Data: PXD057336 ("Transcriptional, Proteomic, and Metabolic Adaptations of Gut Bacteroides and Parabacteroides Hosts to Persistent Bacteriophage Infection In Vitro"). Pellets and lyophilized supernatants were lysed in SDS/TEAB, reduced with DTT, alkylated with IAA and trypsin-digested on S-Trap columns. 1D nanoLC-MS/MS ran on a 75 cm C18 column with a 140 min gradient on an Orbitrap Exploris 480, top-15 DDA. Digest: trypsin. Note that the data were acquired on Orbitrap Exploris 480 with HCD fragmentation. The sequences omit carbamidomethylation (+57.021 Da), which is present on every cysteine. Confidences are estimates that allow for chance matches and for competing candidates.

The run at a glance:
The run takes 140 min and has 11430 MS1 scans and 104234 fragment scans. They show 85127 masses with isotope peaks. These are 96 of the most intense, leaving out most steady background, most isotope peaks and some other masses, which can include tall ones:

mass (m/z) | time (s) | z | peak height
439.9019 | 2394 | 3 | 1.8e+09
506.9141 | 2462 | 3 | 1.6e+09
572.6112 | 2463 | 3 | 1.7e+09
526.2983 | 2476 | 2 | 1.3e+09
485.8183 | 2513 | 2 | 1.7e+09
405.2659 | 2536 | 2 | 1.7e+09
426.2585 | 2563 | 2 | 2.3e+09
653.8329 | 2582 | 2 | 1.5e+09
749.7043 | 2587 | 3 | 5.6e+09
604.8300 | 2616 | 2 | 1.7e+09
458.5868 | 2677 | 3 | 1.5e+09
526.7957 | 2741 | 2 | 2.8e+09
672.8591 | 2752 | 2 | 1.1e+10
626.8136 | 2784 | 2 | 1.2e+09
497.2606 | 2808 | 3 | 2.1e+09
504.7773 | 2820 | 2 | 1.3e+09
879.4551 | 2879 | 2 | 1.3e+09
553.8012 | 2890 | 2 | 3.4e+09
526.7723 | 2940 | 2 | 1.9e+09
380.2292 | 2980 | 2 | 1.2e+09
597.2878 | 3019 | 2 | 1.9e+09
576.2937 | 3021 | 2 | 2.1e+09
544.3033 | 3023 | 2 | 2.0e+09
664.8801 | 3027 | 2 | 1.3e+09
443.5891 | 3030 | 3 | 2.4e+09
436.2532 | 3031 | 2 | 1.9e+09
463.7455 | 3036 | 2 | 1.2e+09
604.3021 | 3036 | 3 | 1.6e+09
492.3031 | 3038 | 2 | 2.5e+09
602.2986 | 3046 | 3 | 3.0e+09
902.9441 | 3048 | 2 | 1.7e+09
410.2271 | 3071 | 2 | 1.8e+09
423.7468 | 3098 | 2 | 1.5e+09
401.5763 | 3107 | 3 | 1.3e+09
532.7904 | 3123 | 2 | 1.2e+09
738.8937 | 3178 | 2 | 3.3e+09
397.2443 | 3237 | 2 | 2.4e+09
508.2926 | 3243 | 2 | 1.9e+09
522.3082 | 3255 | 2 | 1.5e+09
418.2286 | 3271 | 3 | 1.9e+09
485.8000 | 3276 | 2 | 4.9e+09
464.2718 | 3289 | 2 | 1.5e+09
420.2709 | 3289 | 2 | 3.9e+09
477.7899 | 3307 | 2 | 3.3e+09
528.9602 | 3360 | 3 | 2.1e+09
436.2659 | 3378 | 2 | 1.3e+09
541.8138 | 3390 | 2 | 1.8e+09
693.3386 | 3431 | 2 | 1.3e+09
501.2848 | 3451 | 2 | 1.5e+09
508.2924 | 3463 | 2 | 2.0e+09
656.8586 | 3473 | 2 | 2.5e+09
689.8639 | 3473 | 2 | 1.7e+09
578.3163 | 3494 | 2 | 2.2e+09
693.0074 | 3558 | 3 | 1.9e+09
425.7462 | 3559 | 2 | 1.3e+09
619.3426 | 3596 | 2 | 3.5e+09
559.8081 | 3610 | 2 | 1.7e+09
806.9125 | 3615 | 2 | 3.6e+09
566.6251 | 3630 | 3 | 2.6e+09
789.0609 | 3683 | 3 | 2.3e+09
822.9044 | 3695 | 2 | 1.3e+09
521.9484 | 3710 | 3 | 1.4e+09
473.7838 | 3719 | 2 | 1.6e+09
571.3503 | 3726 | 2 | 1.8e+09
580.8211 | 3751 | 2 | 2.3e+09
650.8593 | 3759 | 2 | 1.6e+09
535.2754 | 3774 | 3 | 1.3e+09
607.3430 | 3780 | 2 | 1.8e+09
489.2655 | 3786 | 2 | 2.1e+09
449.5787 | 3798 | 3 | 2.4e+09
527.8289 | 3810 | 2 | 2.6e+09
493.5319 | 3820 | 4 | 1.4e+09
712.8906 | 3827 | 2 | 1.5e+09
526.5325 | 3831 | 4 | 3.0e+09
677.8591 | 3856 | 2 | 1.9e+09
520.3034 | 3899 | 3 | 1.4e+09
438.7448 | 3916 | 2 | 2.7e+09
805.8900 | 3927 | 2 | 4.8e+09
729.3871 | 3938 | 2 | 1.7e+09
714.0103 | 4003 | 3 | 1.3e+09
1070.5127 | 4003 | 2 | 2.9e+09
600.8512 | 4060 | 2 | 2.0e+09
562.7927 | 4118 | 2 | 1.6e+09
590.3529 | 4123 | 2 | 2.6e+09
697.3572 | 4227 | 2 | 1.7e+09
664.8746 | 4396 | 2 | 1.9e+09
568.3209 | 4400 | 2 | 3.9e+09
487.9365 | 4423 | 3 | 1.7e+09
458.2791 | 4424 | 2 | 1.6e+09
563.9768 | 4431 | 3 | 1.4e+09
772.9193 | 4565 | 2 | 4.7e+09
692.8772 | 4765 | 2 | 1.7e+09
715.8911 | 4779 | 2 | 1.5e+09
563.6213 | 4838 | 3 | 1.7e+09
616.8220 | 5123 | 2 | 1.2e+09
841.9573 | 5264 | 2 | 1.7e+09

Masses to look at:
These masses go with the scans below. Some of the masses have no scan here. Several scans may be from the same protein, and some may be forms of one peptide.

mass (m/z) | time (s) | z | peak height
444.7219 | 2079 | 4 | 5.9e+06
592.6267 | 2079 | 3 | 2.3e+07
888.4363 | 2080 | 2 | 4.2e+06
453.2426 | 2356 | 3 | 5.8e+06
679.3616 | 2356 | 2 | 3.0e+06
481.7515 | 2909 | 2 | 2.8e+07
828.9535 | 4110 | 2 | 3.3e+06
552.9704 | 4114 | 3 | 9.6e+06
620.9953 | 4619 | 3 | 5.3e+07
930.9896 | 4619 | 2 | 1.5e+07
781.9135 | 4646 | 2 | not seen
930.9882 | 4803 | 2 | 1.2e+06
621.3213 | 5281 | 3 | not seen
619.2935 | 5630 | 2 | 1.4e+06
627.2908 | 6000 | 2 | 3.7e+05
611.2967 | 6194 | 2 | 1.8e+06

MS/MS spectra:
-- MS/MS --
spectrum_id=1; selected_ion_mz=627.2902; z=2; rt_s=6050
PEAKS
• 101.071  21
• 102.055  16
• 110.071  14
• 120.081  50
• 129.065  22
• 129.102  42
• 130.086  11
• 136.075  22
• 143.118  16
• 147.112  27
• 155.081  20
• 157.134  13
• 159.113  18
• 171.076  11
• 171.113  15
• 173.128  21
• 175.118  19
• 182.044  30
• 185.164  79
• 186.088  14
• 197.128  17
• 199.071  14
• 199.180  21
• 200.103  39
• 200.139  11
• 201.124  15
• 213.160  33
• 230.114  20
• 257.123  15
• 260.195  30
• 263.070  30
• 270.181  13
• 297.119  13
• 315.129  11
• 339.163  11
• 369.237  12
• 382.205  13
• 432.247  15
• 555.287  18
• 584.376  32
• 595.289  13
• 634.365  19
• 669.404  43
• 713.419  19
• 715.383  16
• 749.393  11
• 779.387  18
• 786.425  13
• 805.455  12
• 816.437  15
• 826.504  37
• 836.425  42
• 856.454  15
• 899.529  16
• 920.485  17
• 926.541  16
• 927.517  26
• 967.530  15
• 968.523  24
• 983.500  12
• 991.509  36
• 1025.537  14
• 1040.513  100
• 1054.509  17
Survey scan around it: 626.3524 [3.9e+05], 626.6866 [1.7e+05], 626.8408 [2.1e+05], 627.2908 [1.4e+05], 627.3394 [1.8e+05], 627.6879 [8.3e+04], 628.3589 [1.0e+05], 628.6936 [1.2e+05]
Fragment annotation: y1 at 147.112 | y2 at 260.195 | y4 at 432.247 | y7 at 805.455 | y8 at 920.485 | y9 at 991.509 | b2 at 263.070 | y1-18 at 129.102 | y1-17 at 130.086 | y9-64 at 927.517 | b2-64 at 199.071 | p-64(2+) at 595.289
ID: DM(ox)ADM(ox)LLGDIK (90%)

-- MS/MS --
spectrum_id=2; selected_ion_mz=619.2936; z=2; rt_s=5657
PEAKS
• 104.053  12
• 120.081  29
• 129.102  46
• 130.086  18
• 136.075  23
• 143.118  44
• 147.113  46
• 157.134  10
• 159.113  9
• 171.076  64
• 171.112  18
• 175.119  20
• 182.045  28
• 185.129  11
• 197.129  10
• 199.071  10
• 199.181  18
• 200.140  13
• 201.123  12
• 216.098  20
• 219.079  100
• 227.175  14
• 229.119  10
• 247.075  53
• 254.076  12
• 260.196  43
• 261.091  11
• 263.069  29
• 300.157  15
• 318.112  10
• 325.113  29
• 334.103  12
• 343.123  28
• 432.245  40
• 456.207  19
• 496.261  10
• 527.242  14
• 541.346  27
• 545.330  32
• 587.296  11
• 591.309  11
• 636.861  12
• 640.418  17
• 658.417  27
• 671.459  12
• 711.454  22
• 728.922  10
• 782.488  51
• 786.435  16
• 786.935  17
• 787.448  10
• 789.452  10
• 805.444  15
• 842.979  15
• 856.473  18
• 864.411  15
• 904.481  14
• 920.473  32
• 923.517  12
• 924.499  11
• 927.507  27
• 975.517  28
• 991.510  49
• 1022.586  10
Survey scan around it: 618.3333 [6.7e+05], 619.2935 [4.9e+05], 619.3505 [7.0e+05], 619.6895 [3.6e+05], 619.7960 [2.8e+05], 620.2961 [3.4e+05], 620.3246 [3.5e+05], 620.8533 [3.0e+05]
Compared with scan 1, the neutral mass is about 15.99 Da lighter. Shared peaks include that scan's y1, y2, y4, y7, y8 and y9. Moved by the same mass: that scan's b2 to 247.075.
Fragment annotation: y1 at 147.113 | y2 at 260.196 | y4 at 432.245 | y5 at 545.330 | y6 at 658.417 | y7 at 805.444 | y8 at 920.473 | y9 at 991.510 | y9(2+) at 496.261 | b2 at 247.075 | b3 at 318.112 | y1-18 at 129.102 | y1-17 at 130.086 | y8-64 at 856.473 | a2 at 219.079 | p-64(2+) at 587.296 | immonium M at 104.053
ID: DMADM(ox)LLGDIK (99%)

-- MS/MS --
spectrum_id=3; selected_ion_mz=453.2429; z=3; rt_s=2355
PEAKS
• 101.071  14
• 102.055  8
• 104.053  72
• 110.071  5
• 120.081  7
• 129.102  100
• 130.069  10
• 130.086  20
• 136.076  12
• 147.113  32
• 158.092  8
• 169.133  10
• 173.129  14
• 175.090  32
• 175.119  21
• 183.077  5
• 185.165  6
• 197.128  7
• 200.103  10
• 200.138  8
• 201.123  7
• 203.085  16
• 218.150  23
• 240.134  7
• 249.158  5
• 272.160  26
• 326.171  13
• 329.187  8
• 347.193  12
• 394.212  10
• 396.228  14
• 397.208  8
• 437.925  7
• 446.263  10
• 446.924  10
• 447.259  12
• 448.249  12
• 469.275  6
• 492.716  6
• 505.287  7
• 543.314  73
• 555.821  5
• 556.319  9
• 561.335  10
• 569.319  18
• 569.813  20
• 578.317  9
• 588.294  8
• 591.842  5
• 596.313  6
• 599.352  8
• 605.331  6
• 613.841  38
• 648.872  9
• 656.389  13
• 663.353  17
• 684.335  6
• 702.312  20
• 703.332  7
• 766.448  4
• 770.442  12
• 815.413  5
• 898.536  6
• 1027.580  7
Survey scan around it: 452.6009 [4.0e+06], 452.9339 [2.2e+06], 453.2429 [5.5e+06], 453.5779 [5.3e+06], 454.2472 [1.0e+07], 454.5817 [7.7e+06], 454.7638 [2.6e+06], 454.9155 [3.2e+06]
Fragment annotation: y1 at 147.113 | y2 at 218.150 | y3 at 347.193 | y4 at 446.263 | y5 at 543.314 | y5(2+) at 272.160 | y7 at 770.442 | y8 at 898.536 | y9 at 1027.580 | y10(2+) at 578.317 | y11(2+) at 613.841 | b2 at 203.085 | b7 at 815.413 | y1-18 at 129.102 | y1-17 at 130.086 | y2-18 at 200.138 | y2-17 at 201.123 | y9-18(2+) at 505.287 | y10-18(2+) at 569.319 | y10-17(2+) at 569.813 | y11-17(2+) at 605.331 | a2 at 175.090 | internal PV-28 at 169.133 | internal PV at 197.128 | internal AQ at 200.103 | internal PVE at 326.171 | internal PVEA at 397.208 | immonium Q at 101.071 | immonium E at 102.055 | immonium M at 104.053
ID: MAQEKNLPVEAK (99%)

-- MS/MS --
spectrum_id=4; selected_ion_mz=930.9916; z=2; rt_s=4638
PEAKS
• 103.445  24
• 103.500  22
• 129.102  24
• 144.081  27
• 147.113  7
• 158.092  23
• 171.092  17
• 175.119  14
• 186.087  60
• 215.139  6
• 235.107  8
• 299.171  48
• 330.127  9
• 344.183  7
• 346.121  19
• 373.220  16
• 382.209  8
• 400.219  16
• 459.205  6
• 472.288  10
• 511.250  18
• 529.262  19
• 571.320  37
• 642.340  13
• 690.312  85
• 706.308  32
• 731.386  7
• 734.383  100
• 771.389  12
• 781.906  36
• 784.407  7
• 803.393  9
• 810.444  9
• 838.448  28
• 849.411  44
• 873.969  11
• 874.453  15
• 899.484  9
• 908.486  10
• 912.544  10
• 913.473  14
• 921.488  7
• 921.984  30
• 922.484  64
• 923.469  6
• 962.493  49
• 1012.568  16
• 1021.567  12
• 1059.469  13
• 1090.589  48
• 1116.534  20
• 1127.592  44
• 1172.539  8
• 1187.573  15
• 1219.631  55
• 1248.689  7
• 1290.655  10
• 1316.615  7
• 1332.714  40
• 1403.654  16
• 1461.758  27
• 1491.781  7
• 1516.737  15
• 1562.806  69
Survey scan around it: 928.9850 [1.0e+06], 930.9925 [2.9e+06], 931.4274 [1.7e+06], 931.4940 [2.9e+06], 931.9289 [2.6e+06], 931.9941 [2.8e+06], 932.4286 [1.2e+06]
Fragment annotation: y1 at 175.119 | y3 at 373.220 | y5 at 571.320 | y6 at 734.383 | y7 at 849.411 | y8 at 962.493 | y9 at 1090.589 | y10 at 1219.631 | y11 at 1332.714 | y12 at 1461.758 | y12(2+) at 731.386 | y13 at 1562.806 | y13(2+) at 781.906 | y14(2+) at 838.448 | y15(2+) at 873.969 | b2 at 186.087 | b3 at 299.171 | b4 at 400.219 | b5 at 529.262 | b6 at 642.340 | b7 at 771.389 | b8 at 899.484 | b9 at 1012.568 | b10 at 1127.592 | b11 at 1290.655 | b4-18 at 382.209 | b5-18 at 511.250 | b14-18(2+) at 784.407 | a2 at 158.092 | p-18(2+) at 921.984 | p-17(2+) at 922.484 | internal IT at 215.139 | internal ITE at 344.183
ID: NAITELEKLDYPTPTR (99%)
Probably co-isolated: ELKDQNILTNTGLFQK, charge 2, m/z 931.50; its peaks: y1 at 147.113 | y8 at 908.486 | y9 at 1021.567 | y11 at 1248.689 | y13 at 1491.781

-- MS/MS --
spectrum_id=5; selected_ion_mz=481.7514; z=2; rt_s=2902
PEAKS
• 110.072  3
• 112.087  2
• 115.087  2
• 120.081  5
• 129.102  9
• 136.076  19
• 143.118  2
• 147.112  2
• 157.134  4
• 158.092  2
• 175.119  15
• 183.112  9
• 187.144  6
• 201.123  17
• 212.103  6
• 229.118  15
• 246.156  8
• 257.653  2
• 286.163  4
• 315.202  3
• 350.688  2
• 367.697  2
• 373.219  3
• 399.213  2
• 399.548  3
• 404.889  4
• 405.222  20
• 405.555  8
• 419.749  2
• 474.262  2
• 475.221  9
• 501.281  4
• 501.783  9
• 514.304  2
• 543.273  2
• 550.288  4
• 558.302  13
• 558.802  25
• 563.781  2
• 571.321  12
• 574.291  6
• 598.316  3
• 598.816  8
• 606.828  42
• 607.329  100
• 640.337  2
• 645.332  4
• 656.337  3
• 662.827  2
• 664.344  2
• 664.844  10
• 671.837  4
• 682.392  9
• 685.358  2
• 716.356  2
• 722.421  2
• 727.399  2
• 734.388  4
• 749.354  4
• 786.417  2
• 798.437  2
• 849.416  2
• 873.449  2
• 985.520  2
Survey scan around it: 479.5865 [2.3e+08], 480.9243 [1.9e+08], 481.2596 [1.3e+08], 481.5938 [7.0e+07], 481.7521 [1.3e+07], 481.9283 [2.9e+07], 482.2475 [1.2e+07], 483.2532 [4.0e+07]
Against scan 4, this peptide measures about 898.48 Da lighter. Shared peaks include scan 4's y1, y3, y5, y6 and y7. Shifted by that mass: that scan's b10 to 229.118 (b2 here).
Fragment annotation: y1 at 175.119 | y3 at 373.219 | y4 at 474.262 | y5 at 571.321 | y5(2+) at 286.163 | y6 at 734.388 | y6(2+) at 367.697 | y7 at 849.416 | b2 at 229.118 | y1-17 at 158.092 | a2 at 201.123 | immonium R-17 at 112.087 | immonium Y at 136.076
ID: LDYPTPTR (99%)

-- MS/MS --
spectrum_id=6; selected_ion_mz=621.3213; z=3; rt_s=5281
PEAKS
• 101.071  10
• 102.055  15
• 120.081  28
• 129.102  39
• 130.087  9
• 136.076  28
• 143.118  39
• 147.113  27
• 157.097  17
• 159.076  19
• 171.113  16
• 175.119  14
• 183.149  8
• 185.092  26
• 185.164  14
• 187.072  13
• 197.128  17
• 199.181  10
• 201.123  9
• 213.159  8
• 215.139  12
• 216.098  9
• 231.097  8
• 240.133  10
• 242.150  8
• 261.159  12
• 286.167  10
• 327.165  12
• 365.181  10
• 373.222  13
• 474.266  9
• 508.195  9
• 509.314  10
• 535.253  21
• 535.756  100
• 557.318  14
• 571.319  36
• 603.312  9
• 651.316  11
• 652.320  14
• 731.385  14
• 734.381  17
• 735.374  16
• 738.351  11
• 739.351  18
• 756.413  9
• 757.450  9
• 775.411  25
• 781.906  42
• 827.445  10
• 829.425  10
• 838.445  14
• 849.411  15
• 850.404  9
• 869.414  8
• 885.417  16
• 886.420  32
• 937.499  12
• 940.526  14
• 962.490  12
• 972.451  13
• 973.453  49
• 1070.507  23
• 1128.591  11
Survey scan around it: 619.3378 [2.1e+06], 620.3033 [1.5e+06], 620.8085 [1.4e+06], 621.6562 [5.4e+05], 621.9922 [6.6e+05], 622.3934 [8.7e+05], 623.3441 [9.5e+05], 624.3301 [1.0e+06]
Relative to scan 4, this peptide measures about 0.97 Da heavier. The peaks in common include scan 4's y3, y5, y6, y7, y8, y12(2+), y13(2+) and y14(2+).
Fragment annotation: y1 at 175.119 | y3 at 373.222 | y4 at 474.266 | y5 at 571.319 | y5(2+) at 286.167 | y6 at 734.381 | y7 at 849.411 | y8 at 962.490 | y12(2+) at 731.385 | y13(2+) at 781.906 | y14(2+) at 838.445 | b2 at 187.072 | b10 at 1128.591 | a2 at 159.076 | immonium E at 102.055 | immonium Y at 136.076
ID: N(deam)AITELEKLDYPTPTR (95%)

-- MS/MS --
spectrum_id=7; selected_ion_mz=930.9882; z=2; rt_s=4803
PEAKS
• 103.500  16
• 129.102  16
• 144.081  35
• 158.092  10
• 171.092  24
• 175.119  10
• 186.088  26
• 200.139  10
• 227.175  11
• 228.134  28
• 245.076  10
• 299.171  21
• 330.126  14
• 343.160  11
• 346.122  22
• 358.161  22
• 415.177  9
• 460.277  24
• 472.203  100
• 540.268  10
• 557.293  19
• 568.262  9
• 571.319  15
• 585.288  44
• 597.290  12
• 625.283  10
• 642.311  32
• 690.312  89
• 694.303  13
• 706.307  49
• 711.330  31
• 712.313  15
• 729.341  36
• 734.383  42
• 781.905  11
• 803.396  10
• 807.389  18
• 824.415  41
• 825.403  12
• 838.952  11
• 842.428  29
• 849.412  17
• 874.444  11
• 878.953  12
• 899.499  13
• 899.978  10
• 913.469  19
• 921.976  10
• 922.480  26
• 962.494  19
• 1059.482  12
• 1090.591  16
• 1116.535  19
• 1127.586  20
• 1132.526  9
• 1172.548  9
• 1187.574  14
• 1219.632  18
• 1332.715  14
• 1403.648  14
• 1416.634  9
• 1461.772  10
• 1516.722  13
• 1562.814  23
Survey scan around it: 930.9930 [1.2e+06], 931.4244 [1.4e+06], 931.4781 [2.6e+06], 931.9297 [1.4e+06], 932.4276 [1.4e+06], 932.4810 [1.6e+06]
The same precursor as scan 4, but 3 min later. The peaks in common include scan 4's y7, y8, y9, y10, y11, y12, y13 and y13(2+).
Fragment annotation: y1 at 175.119 | y5 at 571.319 | y6 at 734.383 | y7 at 849.412 | y8 at 962.494 | y9 at 1090.591 | y10 at 1219.632 | y11 at 1332.715 | y12 at 1461.772 | y13 at 1562.814 | y13(2+) at 781.905 | b2 at 186.088 | b3 at 299.171 | b10 at 1127.586 | a2 at 158.092 | p-18(2+) at 921.976 | p-17(2+) at 922.480
ID: NAITELEKLDYPTPTR (99%)

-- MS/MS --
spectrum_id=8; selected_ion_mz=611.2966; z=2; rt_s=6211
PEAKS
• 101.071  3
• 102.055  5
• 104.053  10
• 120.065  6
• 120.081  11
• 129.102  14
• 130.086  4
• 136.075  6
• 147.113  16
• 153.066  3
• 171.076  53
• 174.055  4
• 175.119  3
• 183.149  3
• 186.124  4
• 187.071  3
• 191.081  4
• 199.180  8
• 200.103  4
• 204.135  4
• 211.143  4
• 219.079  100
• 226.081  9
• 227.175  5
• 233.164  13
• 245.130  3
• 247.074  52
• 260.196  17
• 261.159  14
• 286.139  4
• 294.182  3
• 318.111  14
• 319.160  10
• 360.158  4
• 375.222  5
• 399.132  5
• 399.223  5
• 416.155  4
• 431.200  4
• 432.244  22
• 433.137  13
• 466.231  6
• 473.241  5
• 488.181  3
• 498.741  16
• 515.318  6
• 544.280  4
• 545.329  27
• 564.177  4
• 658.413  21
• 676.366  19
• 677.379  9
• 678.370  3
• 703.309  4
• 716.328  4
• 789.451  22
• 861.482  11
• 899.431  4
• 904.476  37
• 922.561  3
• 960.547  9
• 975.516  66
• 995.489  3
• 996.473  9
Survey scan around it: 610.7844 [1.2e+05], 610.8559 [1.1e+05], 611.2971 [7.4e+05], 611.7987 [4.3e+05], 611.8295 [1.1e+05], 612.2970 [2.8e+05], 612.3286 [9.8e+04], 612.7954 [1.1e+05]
Against scan 2, this peptide measures about 15.99 Da lighter. Shared peaks include scan 2's b2, b3, y1, y2, y4, y5 and y6. Shifted by that mass: scan 2's y7 to 789.451, y8 to 904.476, y9 to 975.516.
Fragment annotation: y1 at 147.113 | y2 at 260.196 | y3 at 375.222 | y4 at 432.244 | y5 at 545.329 | y6 at 658.413 | y7 at 789.451 | y8 at 904.476 | y9 at 975.516 | b2 at 247.074 | b3 at 318.111 | b4 at 433.137 | b5 at 564.177 | y1-18 at 129.102 | y1-17 at 130.086 | a2 at 219.079 | internal AD at 187.071 | internal LL-28 at 199.180 | internal LL at 227.175 | internal ML at 245.130 | internal LGD at 286.139 | internal DML at 360.158 | internal LLGD at 399.223 | internal DMLL at 473.241 | immonium M at 104.053
ID: DMADMLLGDIK (99%)

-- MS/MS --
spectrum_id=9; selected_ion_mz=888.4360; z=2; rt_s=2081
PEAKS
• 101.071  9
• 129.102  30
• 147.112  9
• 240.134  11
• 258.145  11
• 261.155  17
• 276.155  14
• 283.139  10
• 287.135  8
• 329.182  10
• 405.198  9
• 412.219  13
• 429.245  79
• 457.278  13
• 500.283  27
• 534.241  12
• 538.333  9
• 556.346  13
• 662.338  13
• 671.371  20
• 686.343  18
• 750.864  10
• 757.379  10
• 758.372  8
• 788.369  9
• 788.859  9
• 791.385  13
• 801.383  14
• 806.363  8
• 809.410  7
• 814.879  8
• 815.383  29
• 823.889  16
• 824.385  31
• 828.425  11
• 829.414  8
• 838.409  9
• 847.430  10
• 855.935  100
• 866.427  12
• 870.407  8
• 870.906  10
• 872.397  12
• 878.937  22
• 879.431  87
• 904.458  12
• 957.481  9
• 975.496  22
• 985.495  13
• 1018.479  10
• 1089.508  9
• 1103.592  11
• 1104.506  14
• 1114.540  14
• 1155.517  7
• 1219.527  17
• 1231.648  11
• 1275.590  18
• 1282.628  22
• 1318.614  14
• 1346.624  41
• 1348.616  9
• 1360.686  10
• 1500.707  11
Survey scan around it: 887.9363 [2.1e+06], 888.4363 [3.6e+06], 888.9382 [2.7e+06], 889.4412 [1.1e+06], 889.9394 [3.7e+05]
Fragment annotation: y1 at 147.112 | y2 at 276.155 | y3 at 405.198 | y4 at 534.241 | y5 at 662.338 | y6 at 791.385 | y7 at 904.458 | y8 at 975.496 | y9 at 1103.592 | y10 at 1231.648 | y11 at 1360.686 | y13(2+) at 809.410 | b3 at 287.135 | b7 at 801.383 | b8 at 872.397 | b9 at 985.495 | b10 at 1114.540 | b12(2+) at 686.343 | b13 at 1500.707 | b13(2+) at 750.864 | b14(2+) at 815.383 | y1-18 at 129.102 | y2-18 at 258.145 | y8-18 at 957.481 | y14-17(2+) at 829.414 | b14-18(2+) at 806.363 | p-18(2+) at 879.431 | immonium Q at 101.071
ID: TGQEEQKALEKEEEK (99%)
Probably co-isolated: KAEKVDM(ox)EAAGEAPANK, charge 2, m/z 887.94; its peaks: y2 at 261.155 | b3 at 329.182 | y4 at 429.245 | b4 at 457.278 | y5 at 500.283 | b5 at 556.346 | b6 at 671.371 | y8 at 757.379 | y9 at 828.425 | y12 at 1219.527 | b12 at 1275.590 | b13 at 1346.624

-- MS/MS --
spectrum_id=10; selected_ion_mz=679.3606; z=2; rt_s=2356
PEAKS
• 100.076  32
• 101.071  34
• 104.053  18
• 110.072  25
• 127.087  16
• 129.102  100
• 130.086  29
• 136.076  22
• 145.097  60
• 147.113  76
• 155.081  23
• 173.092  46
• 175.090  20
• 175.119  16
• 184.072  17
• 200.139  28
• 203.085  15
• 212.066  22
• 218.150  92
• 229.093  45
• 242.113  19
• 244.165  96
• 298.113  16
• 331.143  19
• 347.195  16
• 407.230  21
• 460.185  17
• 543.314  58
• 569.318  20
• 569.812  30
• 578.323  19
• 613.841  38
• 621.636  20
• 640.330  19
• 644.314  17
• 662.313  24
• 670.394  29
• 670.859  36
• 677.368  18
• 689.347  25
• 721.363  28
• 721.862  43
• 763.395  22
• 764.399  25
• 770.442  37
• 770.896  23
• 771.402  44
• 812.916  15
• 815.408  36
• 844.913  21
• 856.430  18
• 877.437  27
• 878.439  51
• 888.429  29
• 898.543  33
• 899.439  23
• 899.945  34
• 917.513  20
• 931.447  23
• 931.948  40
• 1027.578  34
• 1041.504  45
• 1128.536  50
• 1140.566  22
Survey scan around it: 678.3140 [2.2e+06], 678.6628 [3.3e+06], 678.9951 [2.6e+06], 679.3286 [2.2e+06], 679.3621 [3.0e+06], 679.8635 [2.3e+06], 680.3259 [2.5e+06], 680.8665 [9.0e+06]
Same neutral mass as scan 3, at another charge and at about the same time. Recurring here: that scan's y2, y3, y5, y7, y8, y9, y10(2+) and y11(2+).
Fragment annotation: y1 at 147.113 | y2 at 218.150 | y3 at 347.195 | y5 at 543.314 | y7 at 770.442 | y8 at 898.543 | y9 at 1027.578 | y10(2+) at 578.323 | y11(2+) at 613.841 | b2 at 203.085 | b3 at 331.143 | b4 at 460.185 | b7 at 815.408 | b10 at 1140.566 | y1-18 at 129.102 | y1-17 at 130.086 | y2-18 at 200.139 | y10-18(2+) at 569.318 | y10-17(2+) at 569.812 | a2 at 175.090 | immonium Q at 101.071 | immonium M at 104.053
ID: MAQEKNLPVEAK (99%)

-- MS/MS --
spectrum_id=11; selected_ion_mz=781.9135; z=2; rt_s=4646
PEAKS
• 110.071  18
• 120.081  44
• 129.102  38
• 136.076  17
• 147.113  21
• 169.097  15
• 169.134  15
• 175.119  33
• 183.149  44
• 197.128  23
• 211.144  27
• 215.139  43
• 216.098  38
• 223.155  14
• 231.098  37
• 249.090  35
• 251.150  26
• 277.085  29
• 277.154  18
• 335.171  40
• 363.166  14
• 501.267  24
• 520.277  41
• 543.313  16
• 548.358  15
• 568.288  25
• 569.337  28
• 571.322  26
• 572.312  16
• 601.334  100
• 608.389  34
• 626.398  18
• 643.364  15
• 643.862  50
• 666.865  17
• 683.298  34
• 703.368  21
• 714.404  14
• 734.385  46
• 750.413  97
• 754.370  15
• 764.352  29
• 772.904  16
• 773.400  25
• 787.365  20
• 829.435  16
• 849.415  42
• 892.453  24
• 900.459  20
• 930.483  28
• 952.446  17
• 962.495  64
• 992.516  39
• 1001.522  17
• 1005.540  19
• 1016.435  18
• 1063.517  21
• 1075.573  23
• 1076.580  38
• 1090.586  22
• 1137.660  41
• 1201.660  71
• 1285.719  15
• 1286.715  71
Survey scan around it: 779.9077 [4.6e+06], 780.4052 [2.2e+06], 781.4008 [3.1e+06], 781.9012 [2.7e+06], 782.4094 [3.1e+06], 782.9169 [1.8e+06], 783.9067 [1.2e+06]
Relative to scan 7, this peptide measures about 298.15 Da lighter. Shared peaks include that scan's y1, y5, y6, y7, y8 and y9. Shifted by that mass: scan 7's b10 to 829.435 (b7 here).
Fragment annotation: y1 at 175.119 | y5 at 571.322 | y6 at 734.385 | y7 at 849.415 | y8 at 962.495 | y9 at 1090.586 | y11(2+) at 666.865 | b2 at 231.098 | b6 at 714.404 | b7 at 829.435 | p-18(2+) at 772.904 | p-17(2+) at 773.400 | immonium Y at 136.076
ID: TELEKLDYPTPTR (90%)

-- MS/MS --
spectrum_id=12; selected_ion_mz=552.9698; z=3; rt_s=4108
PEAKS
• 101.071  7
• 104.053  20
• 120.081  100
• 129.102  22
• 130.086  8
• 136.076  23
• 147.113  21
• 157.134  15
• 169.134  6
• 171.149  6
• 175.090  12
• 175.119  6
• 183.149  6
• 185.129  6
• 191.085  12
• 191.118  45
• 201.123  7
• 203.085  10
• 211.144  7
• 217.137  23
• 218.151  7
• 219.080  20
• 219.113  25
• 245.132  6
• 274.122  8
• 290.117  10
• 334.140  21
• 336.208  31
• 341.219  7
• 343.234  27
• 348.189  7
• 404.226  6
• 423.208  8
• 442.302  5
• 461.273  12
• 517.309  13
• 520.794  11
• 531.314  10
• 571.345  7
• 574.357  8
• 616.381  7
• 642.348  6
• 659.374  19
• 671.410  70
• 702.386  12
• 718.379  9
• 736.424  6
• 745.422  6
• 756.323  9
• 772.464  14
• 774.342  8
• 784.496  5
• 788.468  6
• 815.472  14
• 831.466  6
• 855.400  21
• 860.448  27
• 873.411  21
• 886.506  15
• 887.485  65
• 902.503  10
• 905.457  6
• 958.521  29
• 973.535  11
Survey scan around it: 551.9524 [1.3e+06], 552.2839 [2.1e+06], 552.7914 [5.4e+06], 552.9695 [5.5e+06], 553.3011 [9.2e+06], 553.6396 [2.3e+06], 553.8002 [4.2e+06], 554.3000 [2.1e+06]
Fragment annotation: y1 at 147.113 | y3 at 348.189 | y4 at 461.273 | y5 at 574.357 | y6 at 671.410 | y6(2+) at 336.208 | y7 at 784.496 | b7 at 774.342 | b8 at 873.411 | y1-18 at 129.102 | y1-17 at 130.086 | b8-18 at 855.400 | internal LLN at 341.219 | immonium Y at 136.076
ID: TSPHYSTVIPLLNSK (99%)
Probably co-isolated: MAALM(ox)EVPVK, charge 2, m/z 552.79; its peaks: b2 at 203.085 | b3 at 274.122 | y3 at 343.234 | y4 at 442.302 | y5 at 571.345 | y6 at 718.379 | y7 at 831.466 | y8 at 902.503 | y9 at 973.535

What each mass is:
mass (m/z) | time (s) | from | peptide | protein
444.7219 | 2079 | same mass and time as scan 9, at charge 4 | TGQEEQKALEKEEEK | mreC
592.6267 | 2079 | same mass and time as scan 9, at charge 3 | TGQEEQKALEKEEEK | mreC
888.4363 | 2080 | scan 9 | TGQEEQKALEKEEEK | mreC
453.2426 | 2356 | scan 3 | MAQEKNLPVEAK | gadB
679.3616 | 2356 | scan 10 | MAQEKNLPVEAK | gadB
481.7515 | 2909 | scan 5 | LDYPTPTR | gadB
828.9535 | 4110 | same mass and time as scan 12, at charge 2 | TSPHYSTVIPLLNSK | mreC
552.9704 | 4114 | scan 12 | TSPHYSTVIPLLNSK | mreC
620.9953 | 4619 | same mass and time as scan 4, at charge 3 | NAITELEKLDYPTPTR | gadB
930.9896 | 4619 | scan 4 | NAITELEKLDYPTPTR | gadB
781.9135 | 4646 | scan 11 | TELEKLDYPTPTR | gadB
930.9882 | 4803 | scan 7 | NAITELEKLDYPTPTR | gadB
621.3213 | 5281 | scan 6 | N(deam)AITELEKLDYPTPTR | gadB
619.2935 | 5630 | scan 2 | DMADM(ox)LLGDIK | gadB
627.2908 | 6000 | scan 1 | DM(ox)ADM(ox)LLGDIK | gadB
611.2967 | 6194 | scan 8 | DMADMLLGDIK | gadB

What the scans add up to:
- Scans 1, 2, 3, 4, 5, 6, 7, 8, 10 and 11: 5 peptides of Glutamate decarboxylase (gadB, A0A6N2W337, Bacteroides intestinalis). These scans cover residues 429-467 of its 481 residues.
- Scans 9 and 12: 2 peptides of Cell shape-determining protein MreC (mreC, A0A412P937, Bacteroides intestinalis). These scans cover residues 157-171 and 266-280 of its 280 residues.